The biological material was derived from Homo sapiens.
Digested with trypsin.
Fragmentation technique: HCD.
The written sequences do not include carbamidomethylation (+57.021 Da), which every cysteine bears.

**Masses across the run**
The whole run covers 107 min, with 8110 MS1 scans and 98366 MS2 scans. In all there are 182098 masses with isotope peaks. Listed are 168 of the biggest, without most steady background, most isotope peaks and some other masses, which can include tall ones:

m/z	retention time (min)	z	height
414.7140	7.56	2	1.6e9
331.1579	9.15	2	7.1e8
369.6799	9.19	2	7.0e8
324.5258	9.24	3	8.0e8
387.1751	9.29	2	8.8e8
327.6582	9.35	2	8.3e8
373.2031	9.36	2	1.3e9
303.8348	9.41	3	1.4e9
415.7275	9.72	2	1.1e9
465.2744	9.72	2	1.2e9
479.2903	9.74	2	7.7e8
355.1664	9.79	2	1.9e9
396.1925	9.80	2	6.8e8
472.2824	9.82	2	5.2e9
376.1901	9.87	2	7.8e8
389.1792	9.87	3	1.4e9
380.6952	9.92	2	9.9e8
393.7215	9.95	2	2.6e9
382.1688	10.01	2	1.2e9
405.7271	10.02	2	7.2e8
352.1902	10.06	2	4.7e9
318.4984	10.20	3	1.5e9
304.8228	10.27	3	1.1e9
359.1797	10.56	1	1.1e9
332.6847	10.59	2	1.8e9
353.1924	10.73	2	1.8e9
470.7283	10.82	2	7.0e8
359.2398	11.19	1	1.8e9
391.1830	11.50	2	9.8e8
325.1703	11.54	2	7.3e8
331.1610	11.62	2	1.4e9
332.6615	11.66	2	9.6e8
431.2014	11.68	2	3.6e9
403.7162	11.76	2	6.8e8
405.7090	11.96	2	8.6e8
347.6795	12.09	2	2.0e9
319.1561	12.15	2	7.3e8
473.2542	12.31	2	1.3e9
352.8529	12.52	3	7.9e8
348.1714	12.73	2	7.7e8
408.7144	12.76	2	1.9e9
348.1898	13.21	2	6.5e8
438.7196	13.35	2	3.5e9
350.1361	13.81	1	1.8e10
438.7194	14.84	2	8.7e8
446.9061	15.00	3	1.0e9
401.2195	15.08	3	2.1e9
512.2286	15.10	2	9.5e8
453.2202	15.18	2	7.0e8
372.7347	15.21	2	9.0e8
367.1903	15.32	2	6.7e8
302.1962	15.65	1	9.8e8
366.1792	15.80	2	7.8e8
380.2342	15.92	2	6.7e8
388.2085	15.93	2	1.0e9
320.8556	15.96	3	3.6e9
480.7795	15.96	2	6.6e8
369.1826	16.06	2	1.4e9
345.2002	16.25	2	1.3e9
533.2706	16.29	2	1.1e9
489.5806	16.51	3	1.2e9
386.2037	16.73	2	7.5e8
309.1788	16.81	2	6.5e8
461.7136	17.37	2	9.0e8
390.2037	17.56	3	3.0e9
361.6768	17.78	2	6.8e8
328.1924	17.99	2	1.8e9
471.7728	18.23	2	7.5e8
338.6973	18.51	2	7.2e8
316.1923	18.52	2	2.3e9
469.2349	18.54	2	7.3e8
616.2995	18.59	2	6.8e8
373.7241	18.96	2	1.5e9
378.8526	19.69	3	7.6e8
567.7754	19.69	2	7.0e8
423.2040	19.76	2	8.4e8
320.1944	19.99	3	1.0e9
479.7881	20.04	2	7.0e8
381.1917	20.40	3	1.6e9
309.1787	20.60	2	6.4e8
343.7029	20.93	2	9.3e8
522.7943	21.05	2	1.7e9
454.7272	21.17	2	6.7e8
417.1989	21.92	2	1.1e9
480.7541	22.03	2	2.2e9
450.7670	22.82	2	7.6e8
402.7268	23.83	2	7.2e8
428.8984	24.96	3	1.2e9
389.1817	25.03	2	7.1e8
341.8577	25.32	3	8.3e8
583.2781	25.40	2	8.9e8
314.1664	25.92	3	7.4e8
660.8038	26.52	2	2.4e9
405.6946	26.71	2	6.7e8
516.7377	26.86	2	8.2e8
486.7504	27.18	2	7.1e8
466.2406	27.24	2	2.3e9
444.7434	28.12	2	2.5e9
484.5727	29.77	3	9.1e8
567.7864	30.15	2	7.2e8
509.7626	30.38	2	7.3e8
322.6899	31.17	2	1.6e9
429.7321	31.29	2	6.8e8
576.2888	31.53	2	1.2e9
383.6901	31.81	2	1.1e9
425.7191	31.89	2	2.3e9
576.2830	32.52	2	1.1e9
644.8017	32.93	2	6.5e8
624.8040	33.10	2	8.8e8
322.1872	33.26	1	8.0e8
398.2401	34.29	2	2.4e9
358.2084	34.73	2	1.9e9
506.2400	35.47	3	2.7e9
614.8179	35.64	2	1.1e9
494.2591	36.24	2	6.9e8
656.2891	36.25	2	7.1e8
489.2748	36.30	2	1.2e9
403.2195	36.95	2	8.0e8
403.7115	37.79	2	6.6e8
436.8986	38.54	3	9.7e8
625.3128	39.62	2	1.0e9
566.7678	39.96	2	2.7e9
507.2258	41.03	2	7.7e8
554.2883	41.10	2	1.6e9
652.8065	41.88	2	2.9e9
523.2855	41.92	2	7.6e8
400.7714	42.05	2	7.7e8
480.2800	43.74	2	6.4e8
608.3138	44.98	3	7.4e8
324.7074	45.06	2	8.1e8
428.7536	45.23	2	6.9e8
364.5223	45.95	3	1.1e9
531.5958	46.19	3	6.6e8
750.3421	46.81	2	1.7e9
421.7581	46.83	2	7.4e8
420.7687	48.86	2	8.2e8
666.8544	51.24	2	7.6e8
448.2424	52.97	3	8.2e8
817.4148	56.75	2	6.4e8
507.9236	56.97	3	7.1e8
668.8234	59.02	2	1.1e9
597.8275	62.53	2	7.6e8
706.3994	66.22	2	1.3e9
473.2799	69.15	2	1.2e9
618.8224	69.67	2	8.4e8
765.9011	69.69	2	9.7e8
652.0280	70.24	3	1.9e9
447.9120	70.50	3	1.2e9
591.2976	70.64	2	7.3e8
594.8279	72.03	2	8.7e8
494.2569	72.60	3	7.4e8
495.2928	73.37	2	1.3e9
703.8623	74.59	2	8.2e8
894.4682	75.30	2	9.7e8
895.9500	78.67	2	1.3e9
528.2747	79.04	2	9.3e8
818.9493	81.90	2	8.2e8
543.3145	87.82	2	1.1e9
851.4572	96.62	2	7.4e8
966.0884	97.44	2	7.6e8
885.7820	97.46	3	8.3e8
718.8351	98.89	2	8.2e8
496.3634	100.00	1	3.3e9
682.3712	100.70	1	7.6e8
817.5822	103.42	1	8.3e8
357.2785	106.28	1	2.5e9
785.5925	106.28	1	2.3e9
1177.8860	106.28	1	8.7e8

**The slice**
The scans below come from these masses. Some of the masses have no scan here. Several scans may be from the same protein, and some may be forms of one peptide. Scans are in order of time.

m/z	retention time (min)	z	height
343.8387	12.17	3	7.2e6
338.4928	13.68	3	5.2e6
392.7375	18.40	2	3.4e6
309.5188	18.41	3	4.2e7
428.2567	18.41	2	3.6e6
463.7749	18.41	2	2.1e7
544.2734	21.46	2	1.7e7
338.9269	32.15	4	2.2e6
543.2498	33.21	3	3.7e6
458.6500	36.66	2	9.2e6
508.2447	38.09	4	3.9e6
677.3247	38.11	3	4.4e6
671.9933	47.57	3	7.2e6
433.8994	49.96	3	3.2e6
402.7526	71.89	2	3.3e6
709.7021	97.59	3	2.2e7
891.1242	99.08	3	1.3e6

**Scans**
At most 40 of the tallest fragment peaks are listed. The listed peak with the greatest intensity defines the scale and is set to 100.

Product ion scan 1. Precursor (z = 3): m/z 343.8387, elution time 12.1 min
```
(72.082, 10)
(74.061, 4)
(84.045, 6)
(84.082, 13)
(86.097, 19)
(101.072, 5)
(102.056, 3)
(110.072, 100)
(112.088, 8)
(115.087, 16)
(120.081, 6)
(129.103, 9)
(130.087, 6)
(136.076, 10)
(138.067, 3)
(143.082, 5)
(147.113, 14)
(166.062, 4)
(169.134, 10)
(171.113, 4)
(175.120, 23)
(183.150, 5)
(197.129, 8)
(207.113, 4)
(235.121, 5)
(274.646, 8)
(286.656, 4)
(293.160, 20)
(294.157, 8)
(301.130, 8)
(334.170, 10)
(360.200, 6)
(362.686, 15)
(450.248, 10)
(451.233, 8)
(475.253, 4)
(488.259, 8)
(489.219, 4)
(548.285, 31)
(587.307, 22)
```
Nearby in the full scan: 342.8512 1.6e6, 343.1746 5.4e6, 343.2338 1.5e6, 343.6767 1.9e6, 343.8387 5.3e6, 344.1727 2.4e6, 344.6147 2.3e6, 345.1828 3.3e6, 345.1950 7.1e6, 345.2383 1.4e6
Peak labels:
y1	175.120
y3	450.248
y4	587.307
y4^2	294.157
y5^2	362.686
b2	143.082
a2	115.087
internal YH	301.130
imm Q-NH3	84.045
imm Q	101.072
imm H	110.072
imm R-NH3	112.088
imm F	120.081
imm Y	136.076
Proposed peptide: AAYHHFQR
P(correct): 0.99
Other possibilities: n/a
Protein: Histone deacetylase complex subunit SAP130 (SAP130, Q9H0E3)

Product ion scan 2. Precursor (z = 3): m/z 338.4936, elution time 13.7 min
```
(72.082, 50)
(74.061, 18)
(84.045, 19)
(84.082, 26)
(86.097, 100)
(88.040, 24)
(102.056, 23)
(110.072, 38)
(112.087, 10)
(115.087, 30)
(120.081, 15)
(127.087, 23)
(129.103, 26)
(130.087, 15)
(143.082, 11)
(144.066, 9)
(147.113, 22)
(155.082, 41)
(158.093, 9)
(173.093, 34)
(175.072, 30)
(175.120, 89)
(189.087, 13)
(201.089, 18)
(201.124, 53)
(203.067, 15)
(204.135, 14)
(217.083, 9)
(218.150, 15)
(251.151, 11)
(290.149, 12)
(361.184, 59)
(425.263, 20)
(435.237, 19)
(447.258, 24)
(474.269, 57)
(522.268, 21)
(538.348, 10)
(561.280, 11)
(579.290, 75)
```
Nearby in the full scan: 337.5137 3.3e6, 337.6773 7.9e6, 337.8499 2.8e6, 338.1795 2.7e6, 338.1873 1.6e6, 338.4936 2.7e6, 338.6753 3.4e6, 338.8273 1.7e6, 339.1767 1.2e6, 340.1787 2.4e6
Peak labels:
y1	175.120
y3	425.263
b2	143.082
y1-NH3	158.093
a2	115.087
imm T	74.061
imm L/I	86.097
imm D	88.040
imm H	110.072
imm R-NH3	112.087
Proposed peptide: AATDDDLHR
P(correct): 0.90
Other possibilities: n/a
Protein: Histone deacetylase complex subunit SAP130 (SAP130, Q9H0E3)

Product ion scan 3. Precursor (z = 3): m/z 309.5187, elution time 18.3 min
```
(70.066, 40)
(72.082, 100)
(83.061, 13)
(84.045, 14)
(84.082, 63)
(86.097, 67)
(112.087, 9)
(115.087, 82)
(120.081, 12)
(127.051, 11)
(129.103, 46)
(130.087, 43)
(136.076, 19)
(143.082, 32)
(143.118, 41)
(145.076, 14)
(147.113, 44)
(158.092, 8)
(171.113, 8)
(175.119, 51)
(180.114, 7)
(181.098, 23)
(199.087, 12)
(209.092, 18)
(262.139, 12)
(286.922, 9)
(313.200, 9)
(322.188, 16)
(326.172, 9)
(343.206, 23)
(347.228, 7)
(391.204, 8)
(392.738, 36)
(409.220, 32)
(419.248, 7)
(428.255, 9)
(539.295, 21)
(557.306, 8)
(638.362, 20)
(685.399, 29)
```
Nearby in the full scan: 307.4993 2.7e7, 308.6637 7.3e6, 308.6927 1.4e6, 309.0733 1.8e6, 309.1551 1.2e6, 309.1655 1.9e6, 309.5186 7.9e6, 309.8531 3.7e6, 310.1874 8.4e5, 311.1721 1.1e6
Peak labels:
y1	147.113
y2	262.139
y6	685.399
y6^2	343.206
y7^2	392.738
y8^2	428.255
b2	143.082
y1-H2O	129.103
y1-NH3	130.087
y8-H2O^2	419.248
a2	115.087
internal AV-CO	143.118
internal AV	171.113
internal VGR	313.200
internal PLD	326.172
imm P	70.066
imm V	72.082
imm K-NH3	84.082
imm L/I	86.097
imm R-NH3	112.087
Proposed peptide: AAVGRPLDK
P(correct): 0.99
Other possibilities: n/a
Protein: Programmed cell death 6-interacting protein (PDCD6IP, Q8WUM4)

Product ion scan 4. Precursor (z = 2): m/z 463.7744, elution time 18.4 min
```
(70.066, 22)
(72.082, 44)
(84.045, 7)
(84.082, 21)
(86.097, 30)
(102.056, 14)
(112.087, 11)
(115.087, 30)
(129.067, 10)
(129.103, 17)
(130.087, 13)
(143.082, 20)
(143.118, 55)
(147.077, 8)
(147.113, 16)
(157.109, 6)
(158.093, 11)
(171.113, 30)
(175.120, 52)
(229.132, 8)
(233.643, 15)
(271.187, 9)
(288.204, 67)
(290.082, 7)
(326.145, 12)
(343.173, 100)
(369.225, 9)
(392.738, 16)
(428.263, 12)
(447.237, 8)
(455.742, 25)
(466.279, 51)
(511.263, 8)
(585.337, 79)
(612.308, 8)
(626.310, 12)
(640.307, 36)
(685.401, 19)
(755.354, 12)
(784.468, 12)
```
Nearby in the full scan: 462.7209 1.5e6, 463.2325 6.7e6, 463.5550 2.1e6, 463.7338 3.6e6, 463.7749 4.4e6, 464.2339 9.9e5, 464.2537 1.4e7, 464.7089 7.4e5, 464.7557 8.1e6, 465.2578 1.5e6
The same neutral mass as scan 3, at another charge and at about the same time. Recurring here: scan 3's b2, y1, y6 and y7^2.
Peak labels:
y1	147.113
y6	685.401
y7	784.468
y7^2	392.738
b2	143.082
y1-H2O	129.103
y1-NH3	130.087
a2	115.087
imm P	70.066
imm V	72.082
imm K-NH3	84.082
imm L/I	86.097
imm R-NH3	112.087
Proposed peptide: AAVGRPLDK
P(correct): 0.99
Other possibilities: n/a
Protein: Programmed cell death 6-interacting protein (PDCD6IP, Q8WUM4)
Probable second peptide in the scan: AVECPPPR, charge 2, m/z 463.23; its peaks: b2 171.113, y1 175.120, y3 369.225, y4 466.279, y5 626.310, y6 755.354

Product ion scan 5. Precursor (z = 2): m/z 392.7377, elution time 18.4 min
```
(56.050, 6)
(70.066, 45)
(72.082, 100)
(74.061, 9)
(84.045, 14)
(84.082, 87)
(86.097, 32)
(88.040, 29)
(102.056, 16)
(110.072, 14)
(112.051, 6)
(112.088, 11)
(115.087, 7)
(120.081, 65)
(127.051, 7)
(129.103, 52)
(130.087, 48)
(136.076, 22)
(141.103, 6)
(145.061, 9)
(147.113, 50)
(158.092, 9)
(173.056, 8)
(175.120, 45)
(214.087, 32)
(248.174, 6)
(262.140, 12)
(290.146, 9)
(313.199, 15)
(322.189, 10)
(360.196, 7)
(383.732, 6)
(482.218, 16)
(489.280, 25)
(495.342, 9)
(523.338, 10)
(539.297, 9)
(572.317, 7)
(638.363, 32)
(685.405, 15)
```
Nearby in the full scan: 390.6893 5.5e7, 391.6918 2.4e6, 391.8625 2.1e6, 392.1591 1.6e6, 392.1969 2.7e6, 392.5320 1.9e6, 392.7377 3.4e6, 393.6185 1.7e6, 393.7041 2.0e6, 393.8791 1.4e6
Relative to scan 3, this peptide measures about 142.07 Da lighter. The two peak together, so the shorter may have broken off the longer in the ion source. The peaks in common include that scan's y1, y2 and y6.
Peak labels:
y1	147.113
y2	262.140
y6	685.405
b3	313.199
b5	523.338
b6	638.363
y1-NH3	130.087
a2	129.103
a5	495.342
precursor-H2O^2	383.732
imm P	70.066
imm V	72.082
imm K-NH3	84.082
imm L/I	86.097
imm D	88.040
imm R-NH3	112.088
Proposed peptide: VGRPLDK
P(correct): 0.90
Other possibilities: n/a
Protein: Programmed cell death 6-interacting protein (PDCD6IP, Q8WUM4)

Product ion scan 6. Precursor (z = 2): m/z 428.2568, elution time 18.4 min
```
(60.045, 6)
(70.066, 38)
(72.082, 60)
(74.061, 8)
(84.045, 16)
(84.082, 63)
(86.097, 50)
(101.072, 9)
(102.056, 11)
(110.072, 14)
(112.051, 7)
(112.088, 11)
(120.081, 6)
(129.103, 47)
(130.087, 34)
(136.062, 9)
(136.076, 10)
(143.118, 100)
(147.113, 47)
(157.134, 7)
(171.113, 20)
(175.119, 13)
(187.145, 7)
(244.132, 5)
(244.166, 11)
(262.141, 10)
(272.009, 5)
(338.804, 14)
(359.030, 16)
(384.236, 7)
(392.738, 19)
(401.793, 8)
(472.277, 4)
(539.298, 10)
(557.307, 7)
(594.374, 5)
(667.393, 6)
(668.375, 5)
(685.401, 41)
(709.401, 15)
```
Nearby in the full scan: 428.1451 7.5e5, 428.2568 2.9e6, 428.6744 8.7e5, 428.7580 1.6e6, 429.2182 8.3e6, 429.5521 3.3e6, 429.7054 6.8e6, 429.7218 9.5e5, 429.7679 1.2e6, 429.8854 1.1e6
Compared with scan 4, this peptide measures about 71.04 Da lighter. The two peak together, so the shorter may have broken off the longer in the ion source. Shared peaks include scan 4's y1, y6 and y7^2.
Peak labels:
y1	147.113
y2	262.141
y4	472.277
y6	685.401
y7^2	392.738
b2	171.113
b4	384.236
b6	594.374
b7	709.401
y1-H2O	129.103
y1-NH3	130.087
y2-H2O	244.132
y6-H2O	667.393
y6-NH3	668.375
a2	143.118
imm P	70.066
imm V	72.082
imm K-NH3	84.082
imm L/I	86.097
imm R-NH3	112.088
Proposed peptide: AVGRPLDK
P(correct): 0.99
Other possibilities: n/a
Protein: Programmed cell death 6-interacting protein (PDCD6IP, Q8WUM4)

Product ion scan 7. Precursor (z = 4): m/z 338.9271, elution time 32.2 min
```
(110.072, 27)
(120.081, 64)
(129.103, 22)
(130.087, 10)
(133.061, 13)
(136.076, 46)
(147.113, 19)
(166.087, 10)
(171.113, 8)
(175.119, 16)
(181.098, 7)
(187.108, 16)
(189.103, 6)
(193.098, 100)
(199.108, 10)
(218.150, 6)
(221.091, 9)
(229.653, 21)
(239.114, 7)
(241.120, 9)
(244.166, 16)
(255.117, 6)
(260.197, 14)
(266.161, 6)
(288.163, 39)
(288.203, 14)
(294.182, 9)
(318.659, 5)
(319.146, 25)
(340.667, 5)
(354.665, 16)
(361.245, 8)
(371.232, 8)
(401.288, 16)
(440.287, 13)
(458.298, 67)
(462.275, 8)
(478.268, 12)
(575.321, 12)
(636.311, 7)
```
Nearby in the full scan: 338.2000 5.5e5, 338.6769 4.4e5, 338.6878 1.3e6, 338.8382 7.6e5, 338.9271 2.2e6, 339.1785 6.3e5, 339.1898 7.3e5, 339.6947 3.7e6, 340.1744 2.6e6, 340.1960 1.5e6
Peak labels:
y1	147.113
b4^2	255.117
b6^2	319.146
b7^2	354.665
y1-H2O	129.103
y1-NH3	130.087
y2-H2O	266.161
imm H	110.072
imm F	120.081
Proposed peptide: HFSHAGALFTHK
P(correct): 0.90
Other possibilities: n/a
Protein: Zinc finger Y-chromosomal protein (ZFY, P08048) (or a close relative)

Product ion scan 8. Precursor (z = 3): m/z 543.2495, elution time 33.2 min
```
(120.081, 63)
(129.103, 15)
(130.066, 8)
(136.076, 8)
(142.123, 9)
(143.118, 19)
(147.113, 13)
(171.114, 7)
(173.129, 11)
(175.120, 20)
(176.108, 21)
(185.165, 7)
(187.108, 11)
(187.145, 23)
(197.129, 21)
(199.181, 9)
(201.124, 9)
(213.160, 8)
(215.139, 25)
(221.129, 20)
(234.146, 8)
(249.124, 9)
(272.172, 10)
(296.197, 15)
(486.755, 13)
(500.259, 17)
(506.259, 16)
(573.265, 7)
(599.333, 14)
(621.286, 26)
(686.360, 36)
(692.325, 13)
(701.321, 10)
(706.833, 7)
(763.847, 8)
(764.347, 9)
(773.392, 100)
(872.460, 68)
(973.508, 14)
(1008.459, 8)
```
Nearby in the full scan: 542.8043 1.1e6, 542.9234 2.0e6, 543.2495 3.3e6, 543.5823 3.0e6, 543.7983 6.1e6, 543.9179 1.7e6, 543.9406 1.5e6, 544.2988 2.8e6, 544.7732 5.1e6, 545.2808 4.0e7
Peak labels:
y1	147.113
y2	234.146
y5	506.259
y6	621.286
y7	692.325
y11	1008.459
y12^2	573.265
b2	249.124
y1-H2O	129.103
a2	221.129
imm F	120.081
Proposed peptide: FTFSHSASAAN[+0.9840]GTNSK
P(correct): 0.98
Other possibilities: n/a
Protein: Serine/threonine-protein phosphatase 4 regulatory subunit 3B (PPP4R3B, Q5MIZ7)

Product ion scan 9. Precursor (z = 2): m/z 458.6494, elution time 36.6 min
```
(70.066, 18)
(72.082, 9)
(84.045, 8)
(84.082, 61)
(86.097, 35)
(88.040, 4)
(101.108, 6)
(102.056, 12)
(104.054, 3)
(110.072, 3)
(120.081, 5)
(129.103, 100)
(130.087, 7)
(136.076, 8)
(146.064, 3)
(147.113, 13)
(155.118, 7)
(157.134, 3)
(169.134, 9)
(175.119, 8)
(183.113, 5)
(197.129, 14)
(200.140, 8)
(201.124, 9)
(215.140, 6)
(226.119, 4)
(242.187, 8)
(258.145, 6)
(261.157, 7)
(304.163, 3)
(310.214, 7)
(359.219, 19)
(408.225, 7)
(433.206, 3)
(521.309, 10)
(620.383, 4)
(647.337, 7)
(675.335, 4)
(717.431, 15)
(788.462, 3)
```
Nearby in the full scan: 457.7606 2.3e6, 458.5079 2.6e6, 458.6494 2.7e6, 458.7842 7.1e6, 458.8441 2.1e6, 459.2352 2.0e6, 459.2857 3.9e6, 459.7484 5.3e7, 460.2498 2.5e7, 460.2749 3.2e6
Peak labels: nothing assigned
Proposed peptide: none found

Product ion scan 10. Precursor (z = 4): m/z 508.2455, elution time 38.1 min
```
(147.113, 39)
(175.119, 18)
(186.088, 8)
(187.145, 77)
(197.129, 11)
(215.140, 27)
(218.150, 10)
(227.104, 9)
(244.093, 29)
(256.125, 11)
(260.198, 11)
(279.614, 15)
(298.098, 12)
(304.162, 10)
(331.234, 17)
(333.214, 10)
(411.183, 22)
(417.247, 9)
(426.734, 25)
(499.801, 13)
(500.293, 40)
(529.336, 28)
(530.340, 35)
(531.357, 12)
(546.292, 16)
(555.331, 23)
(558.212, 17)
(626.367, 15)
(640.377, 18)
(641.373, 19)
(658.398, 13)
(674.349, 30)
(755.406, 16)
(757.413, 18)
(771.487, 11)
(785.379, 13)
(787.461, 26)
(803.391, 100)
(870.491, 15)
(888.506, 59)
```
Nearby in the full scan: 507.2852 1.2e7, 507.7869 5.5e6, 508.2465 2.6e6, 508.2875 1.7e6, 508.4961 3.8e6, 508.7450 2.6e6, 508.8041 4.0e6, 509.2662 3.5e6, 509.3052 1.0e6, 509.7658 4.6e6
Peak labels:
y1	147.113
y2	218.150
y3	331.234
y5	531.357
b2	298.098
b3	411.183
b4	558.212
b4^2	279.614
Proposed peptide: HCIM[+15.9949]QANAEYHQSILAK
P(correct): 0.90
Other possibilities: n/a
Protein: Programmed cell death 6-interacting protein (PDCD6IP, Q8WUM4)
Probable second peptide in the scan: KTDEIVALK, charge 2, m/z 508.80; its peaks: y2 260.198, b7 757.413, y7 787.461, b8 870.491, y8 888.506

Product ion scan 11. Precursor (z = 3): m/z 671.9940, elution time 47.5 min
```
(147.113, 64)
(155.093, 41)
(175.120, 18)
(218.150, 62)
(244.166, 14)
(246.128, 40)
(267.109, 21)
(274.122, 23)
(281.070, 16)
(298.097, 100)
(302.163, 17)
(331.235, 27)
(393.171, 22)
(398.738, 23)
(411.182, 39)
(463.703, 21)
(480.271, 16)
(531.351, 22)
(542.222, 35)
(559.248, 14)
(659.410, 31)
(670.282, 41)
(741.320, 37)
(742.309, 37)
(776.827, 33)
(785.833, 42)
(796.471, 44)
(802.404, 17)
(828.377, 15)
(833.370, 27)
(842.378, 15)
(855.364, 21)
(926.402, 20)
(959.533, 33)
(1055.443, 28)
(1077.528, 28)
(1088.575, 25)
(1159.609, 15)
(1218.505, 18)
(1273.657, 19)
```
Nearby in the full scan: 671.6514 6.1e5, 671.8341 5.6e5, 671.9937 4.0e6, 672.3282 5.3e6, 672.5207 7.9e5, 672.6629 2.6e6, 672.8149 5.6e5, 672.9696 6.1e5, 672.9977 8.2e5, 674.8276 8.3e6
Relative to scan 10, this peptide measures about 15.99 Da lighter. Recurring here: scan 10's b2, b3, y1, y2, y3 and y5. Moved by the same mass: that scan's b4 to 542.222.
Peak labels:
y1	147.113
y2	218.150
y3	331.235
y5	531.351
y6	659.410
y7	796.471
y7^2	398.738
y8	959.533
y8^2	480.271
y9	1088.575
y10	1159.609
y11	1273.657
y14^2	802.404
b2	298.097
b3	411.182
b4	542.222
b5	670.282
b6	741.320
b7	855.364
b8	926.402
b8^2	463.703
b9	1055.443
b10	1218.505
b12^2	742.309
b13^2	785.833
b14^2	842.378
b3-H2O	393.171
b13-H2O^2	776.827
b14-H2O^2	833.370
internal CI-CO	246.128
internal CI	274.122
Proposed peptide: HCIMQANAEYHQSILAK
P(correct): 0.99
Other possibilities: n/a
Protein: Programmed cell death 6-interacting protein (PDCD6IP, Q8WUM4)

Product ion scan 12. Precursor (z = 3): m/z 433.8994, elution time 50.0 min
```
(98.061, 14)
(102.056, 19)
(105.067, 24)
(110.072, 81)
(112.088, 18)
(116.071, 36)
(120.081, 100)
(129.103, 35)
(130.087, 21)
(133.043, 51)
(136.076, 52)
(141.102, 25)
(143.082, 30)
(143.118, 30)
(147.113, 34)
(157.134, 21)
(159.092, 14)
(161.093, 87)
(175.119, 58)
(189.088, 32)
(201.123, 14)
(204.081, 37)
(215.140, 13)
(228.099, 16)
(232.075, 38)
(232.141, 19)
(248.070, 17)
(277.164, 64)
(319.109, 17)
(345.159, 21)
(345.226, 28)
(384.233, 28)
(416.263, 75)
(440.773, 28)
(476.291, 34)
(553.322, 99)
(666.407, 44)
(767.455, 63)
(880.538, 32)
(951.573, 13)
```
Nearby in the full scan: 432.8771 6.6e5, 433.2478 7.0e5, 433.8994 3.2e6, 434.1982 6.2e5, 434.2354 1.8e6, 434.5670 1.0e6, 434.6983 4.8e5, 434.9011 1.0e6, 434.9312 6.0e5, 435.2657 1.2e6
Peak labels:
y1	175.119
y2	232.141
y3	345.226
y4	416.263
y5	553.322
y5^2	277.164
y6	666.407
y7	767.455
y7^2	384.233
y8	880.538
y8^2	440.773
y9	951.573
y9^2	476.291
b2	189.088
a2	161.093
internal CA-CO	204.081
internal LT	215.140
internal CA	232.075
internal SC	248.070
internal SCA	319.109
internal CAL	345.159
imm H	110.072
imm R-NH3	112.088
imm C(cam)	133.043
Proposed peptide: TSCALTIHAIGR
P(correct): 0.99
Other possibilities: n/a
Protein: Proteasome adapter and scaffold protein ECM29 (ECPAS, Q5VYK3)

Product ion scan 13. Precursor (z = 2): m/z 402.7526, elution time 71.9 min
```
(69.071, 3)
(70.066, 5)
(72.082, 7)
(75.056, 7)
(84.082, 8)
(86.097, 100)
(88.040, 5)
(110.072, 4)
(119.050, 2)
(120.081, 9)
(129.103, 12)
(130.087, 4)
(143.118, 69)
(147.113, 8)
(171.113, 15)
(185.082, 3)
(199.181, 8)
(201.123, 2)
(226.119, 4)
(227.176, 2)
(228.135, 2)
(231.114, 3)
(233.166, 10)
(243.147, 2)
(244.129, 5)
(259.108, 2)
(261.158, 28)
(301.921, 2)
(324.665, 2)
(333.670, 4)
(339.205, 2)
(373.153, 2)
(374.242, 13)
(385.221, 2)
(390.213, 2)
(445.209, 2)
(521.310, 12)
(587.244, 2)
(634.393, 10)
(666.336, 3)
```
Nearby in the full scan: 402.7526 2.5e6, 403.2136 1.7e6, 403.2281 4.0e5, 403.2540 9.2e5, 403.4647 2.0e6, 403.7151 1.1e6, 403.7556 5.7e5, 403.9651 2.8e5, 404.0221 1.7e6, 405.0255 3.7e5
Peak labels:
y1	147.113
y2	261.158
y3	374.242
y4	521.310
y5	634.393
b2	171.113
y1-H2O	129.103
y1-NH3	130.087
y2-H2O	243.147
y2-NH3	244.129
a2	143.118
internal IL-CO	199.181
internal IL	227.176
internal LN	228.135
imm K-NH3	84.082
imm L/I	86.097
imm F	120.081
Proposed peptide: GILFLNK
P(correct): 0.85
Other possibilities: none of these (0.15)
Protein: Serine/threonine-protein phosphatase 4 regulatory subunit 3B (PPP4R3B, Q5MIZ7) (or a close relative)

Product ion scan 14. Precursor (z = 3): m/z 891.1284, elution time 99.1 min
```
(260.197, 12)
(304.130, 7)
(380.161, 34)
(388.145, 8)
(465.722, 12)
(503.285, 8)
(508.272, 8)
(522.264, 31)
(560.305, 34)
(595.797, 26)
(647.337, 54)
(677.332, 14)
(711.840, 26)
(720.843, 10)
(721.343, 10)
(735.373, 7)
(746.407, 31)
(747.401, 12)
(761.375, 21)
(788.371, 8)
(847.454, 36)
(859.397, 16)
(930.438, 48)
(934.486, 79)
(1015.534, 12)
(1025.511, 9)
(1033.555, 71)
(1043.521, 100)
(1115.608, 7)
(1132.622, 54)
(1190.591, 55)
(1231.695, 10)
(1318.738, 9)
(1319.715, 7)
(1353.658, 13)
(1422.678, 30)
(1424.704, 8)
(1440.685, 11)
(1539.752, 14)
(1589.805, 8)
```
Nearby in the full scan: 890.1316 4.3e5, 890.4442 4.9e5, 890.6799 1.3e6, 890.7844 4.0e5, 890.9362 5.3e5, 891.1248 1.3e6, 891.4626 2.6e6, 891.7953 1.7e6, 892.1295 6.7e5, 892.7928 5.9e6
Peak labels:
y2	260.197
y4	503.285
y5	560.305
y6	647.337
y7	746.407
y8	847.454
y9	934.486
y10	1033.555
y11	1132.622
y12	1231.695
b7	859.397
b8	930.438
b8^2	465.722
b9	1043.521
b9^2	522.264
b10	1190.591
b10^2	595.797
b11	1353.658
b11^2	677.332
b12	1440.685
b12^2	720.843
b13	1539.752
y10-H2O^2	508.272
b9-H2O	1025.511
b12-H2O	1422.678
b12-H2O^2	711.840
b13-H2O^2	761.375
internal SGNE	388.145
b12^2 13C	721.343
Proposed peptide: EEMRELAALFYSVVVSTVSGNELK
P(correct): 0.99
Other possibilities: n/a
Protein: Proteasome adapter and scaffold protein ECM29 (ECPAS, Q5VYK3)

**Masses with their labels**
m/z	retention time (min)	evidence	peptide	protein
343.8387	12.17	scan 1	AAYHHFQR	SAP130
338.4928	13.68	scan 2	AATDDDLHR	SAP130
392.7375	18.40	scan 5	VGRPLDK	PDCD6IP
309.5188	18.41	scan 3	AAVGRPLDK	PDCD6IP
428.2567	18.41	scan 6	AVGRPLDK	PDCD6IP
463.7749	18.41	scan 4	AAVGRPLDK	PDCD6IP
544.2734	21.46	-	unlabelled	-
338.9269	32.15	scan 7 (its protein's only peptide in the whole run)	HFSHAGALFTHK	ZFY (or a close relative) (rests on one peptide)
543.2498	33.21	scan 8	FTFSHSASAAN[+0.9840]GTNSK	PPP4R3B
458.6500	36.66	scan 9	unlabelled	-
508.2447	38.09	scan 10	HCIM[+15.9949]QANAEYHQSILAK	PDCD6IP
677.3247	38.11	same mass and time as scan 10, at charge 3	HCIM[+15.9949]QANAEYHQSILAK	PDCD6IP
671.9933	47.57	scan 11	HCIMQANAEYHQSILAK	PDCD6IP
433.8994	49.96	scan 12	TSCALTIHAIGR	ECPAS
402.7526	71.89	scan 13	GILFLNK	PPP4R3B (or a close relative)
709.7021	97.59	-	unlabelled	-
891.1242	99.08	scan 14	EEMRELAALFYSVVVSTVSGNELK	ECPAS

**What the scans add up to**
- Scans 1 and 2: 2 peptides of Histone deacetylase complex subunit SAP130 (SAP130, Q9H0E3). These scans cover residues 909-916 and 982-990 of its 1048 residues.
- Scans 3, 4, 5, 6, 10 and 11: 4 peptides of Programmed cell death 6-interacting protein (PDCD6IP, Q8WUM4). These scans cover residues 52-60 and 249-265 of its 868 residues.
- Scans 8 and 13: 2 peptides of Serine/threonine-protein phosphatase 4 regulatory subunit 3B (PPP4R3B, Q5MIZ7). These scans cover residues 200-206 and 774-789 of its 849 residues. 1 of the peptides could also come from a close relative.
- Scans 12 and 14: 2 peptides of Proteasome adapter and scaffold protein ECM29 (ECPAS, Q5VYK3). These scans cover residues 707-730 and 1457-1468 of its 1845 residues.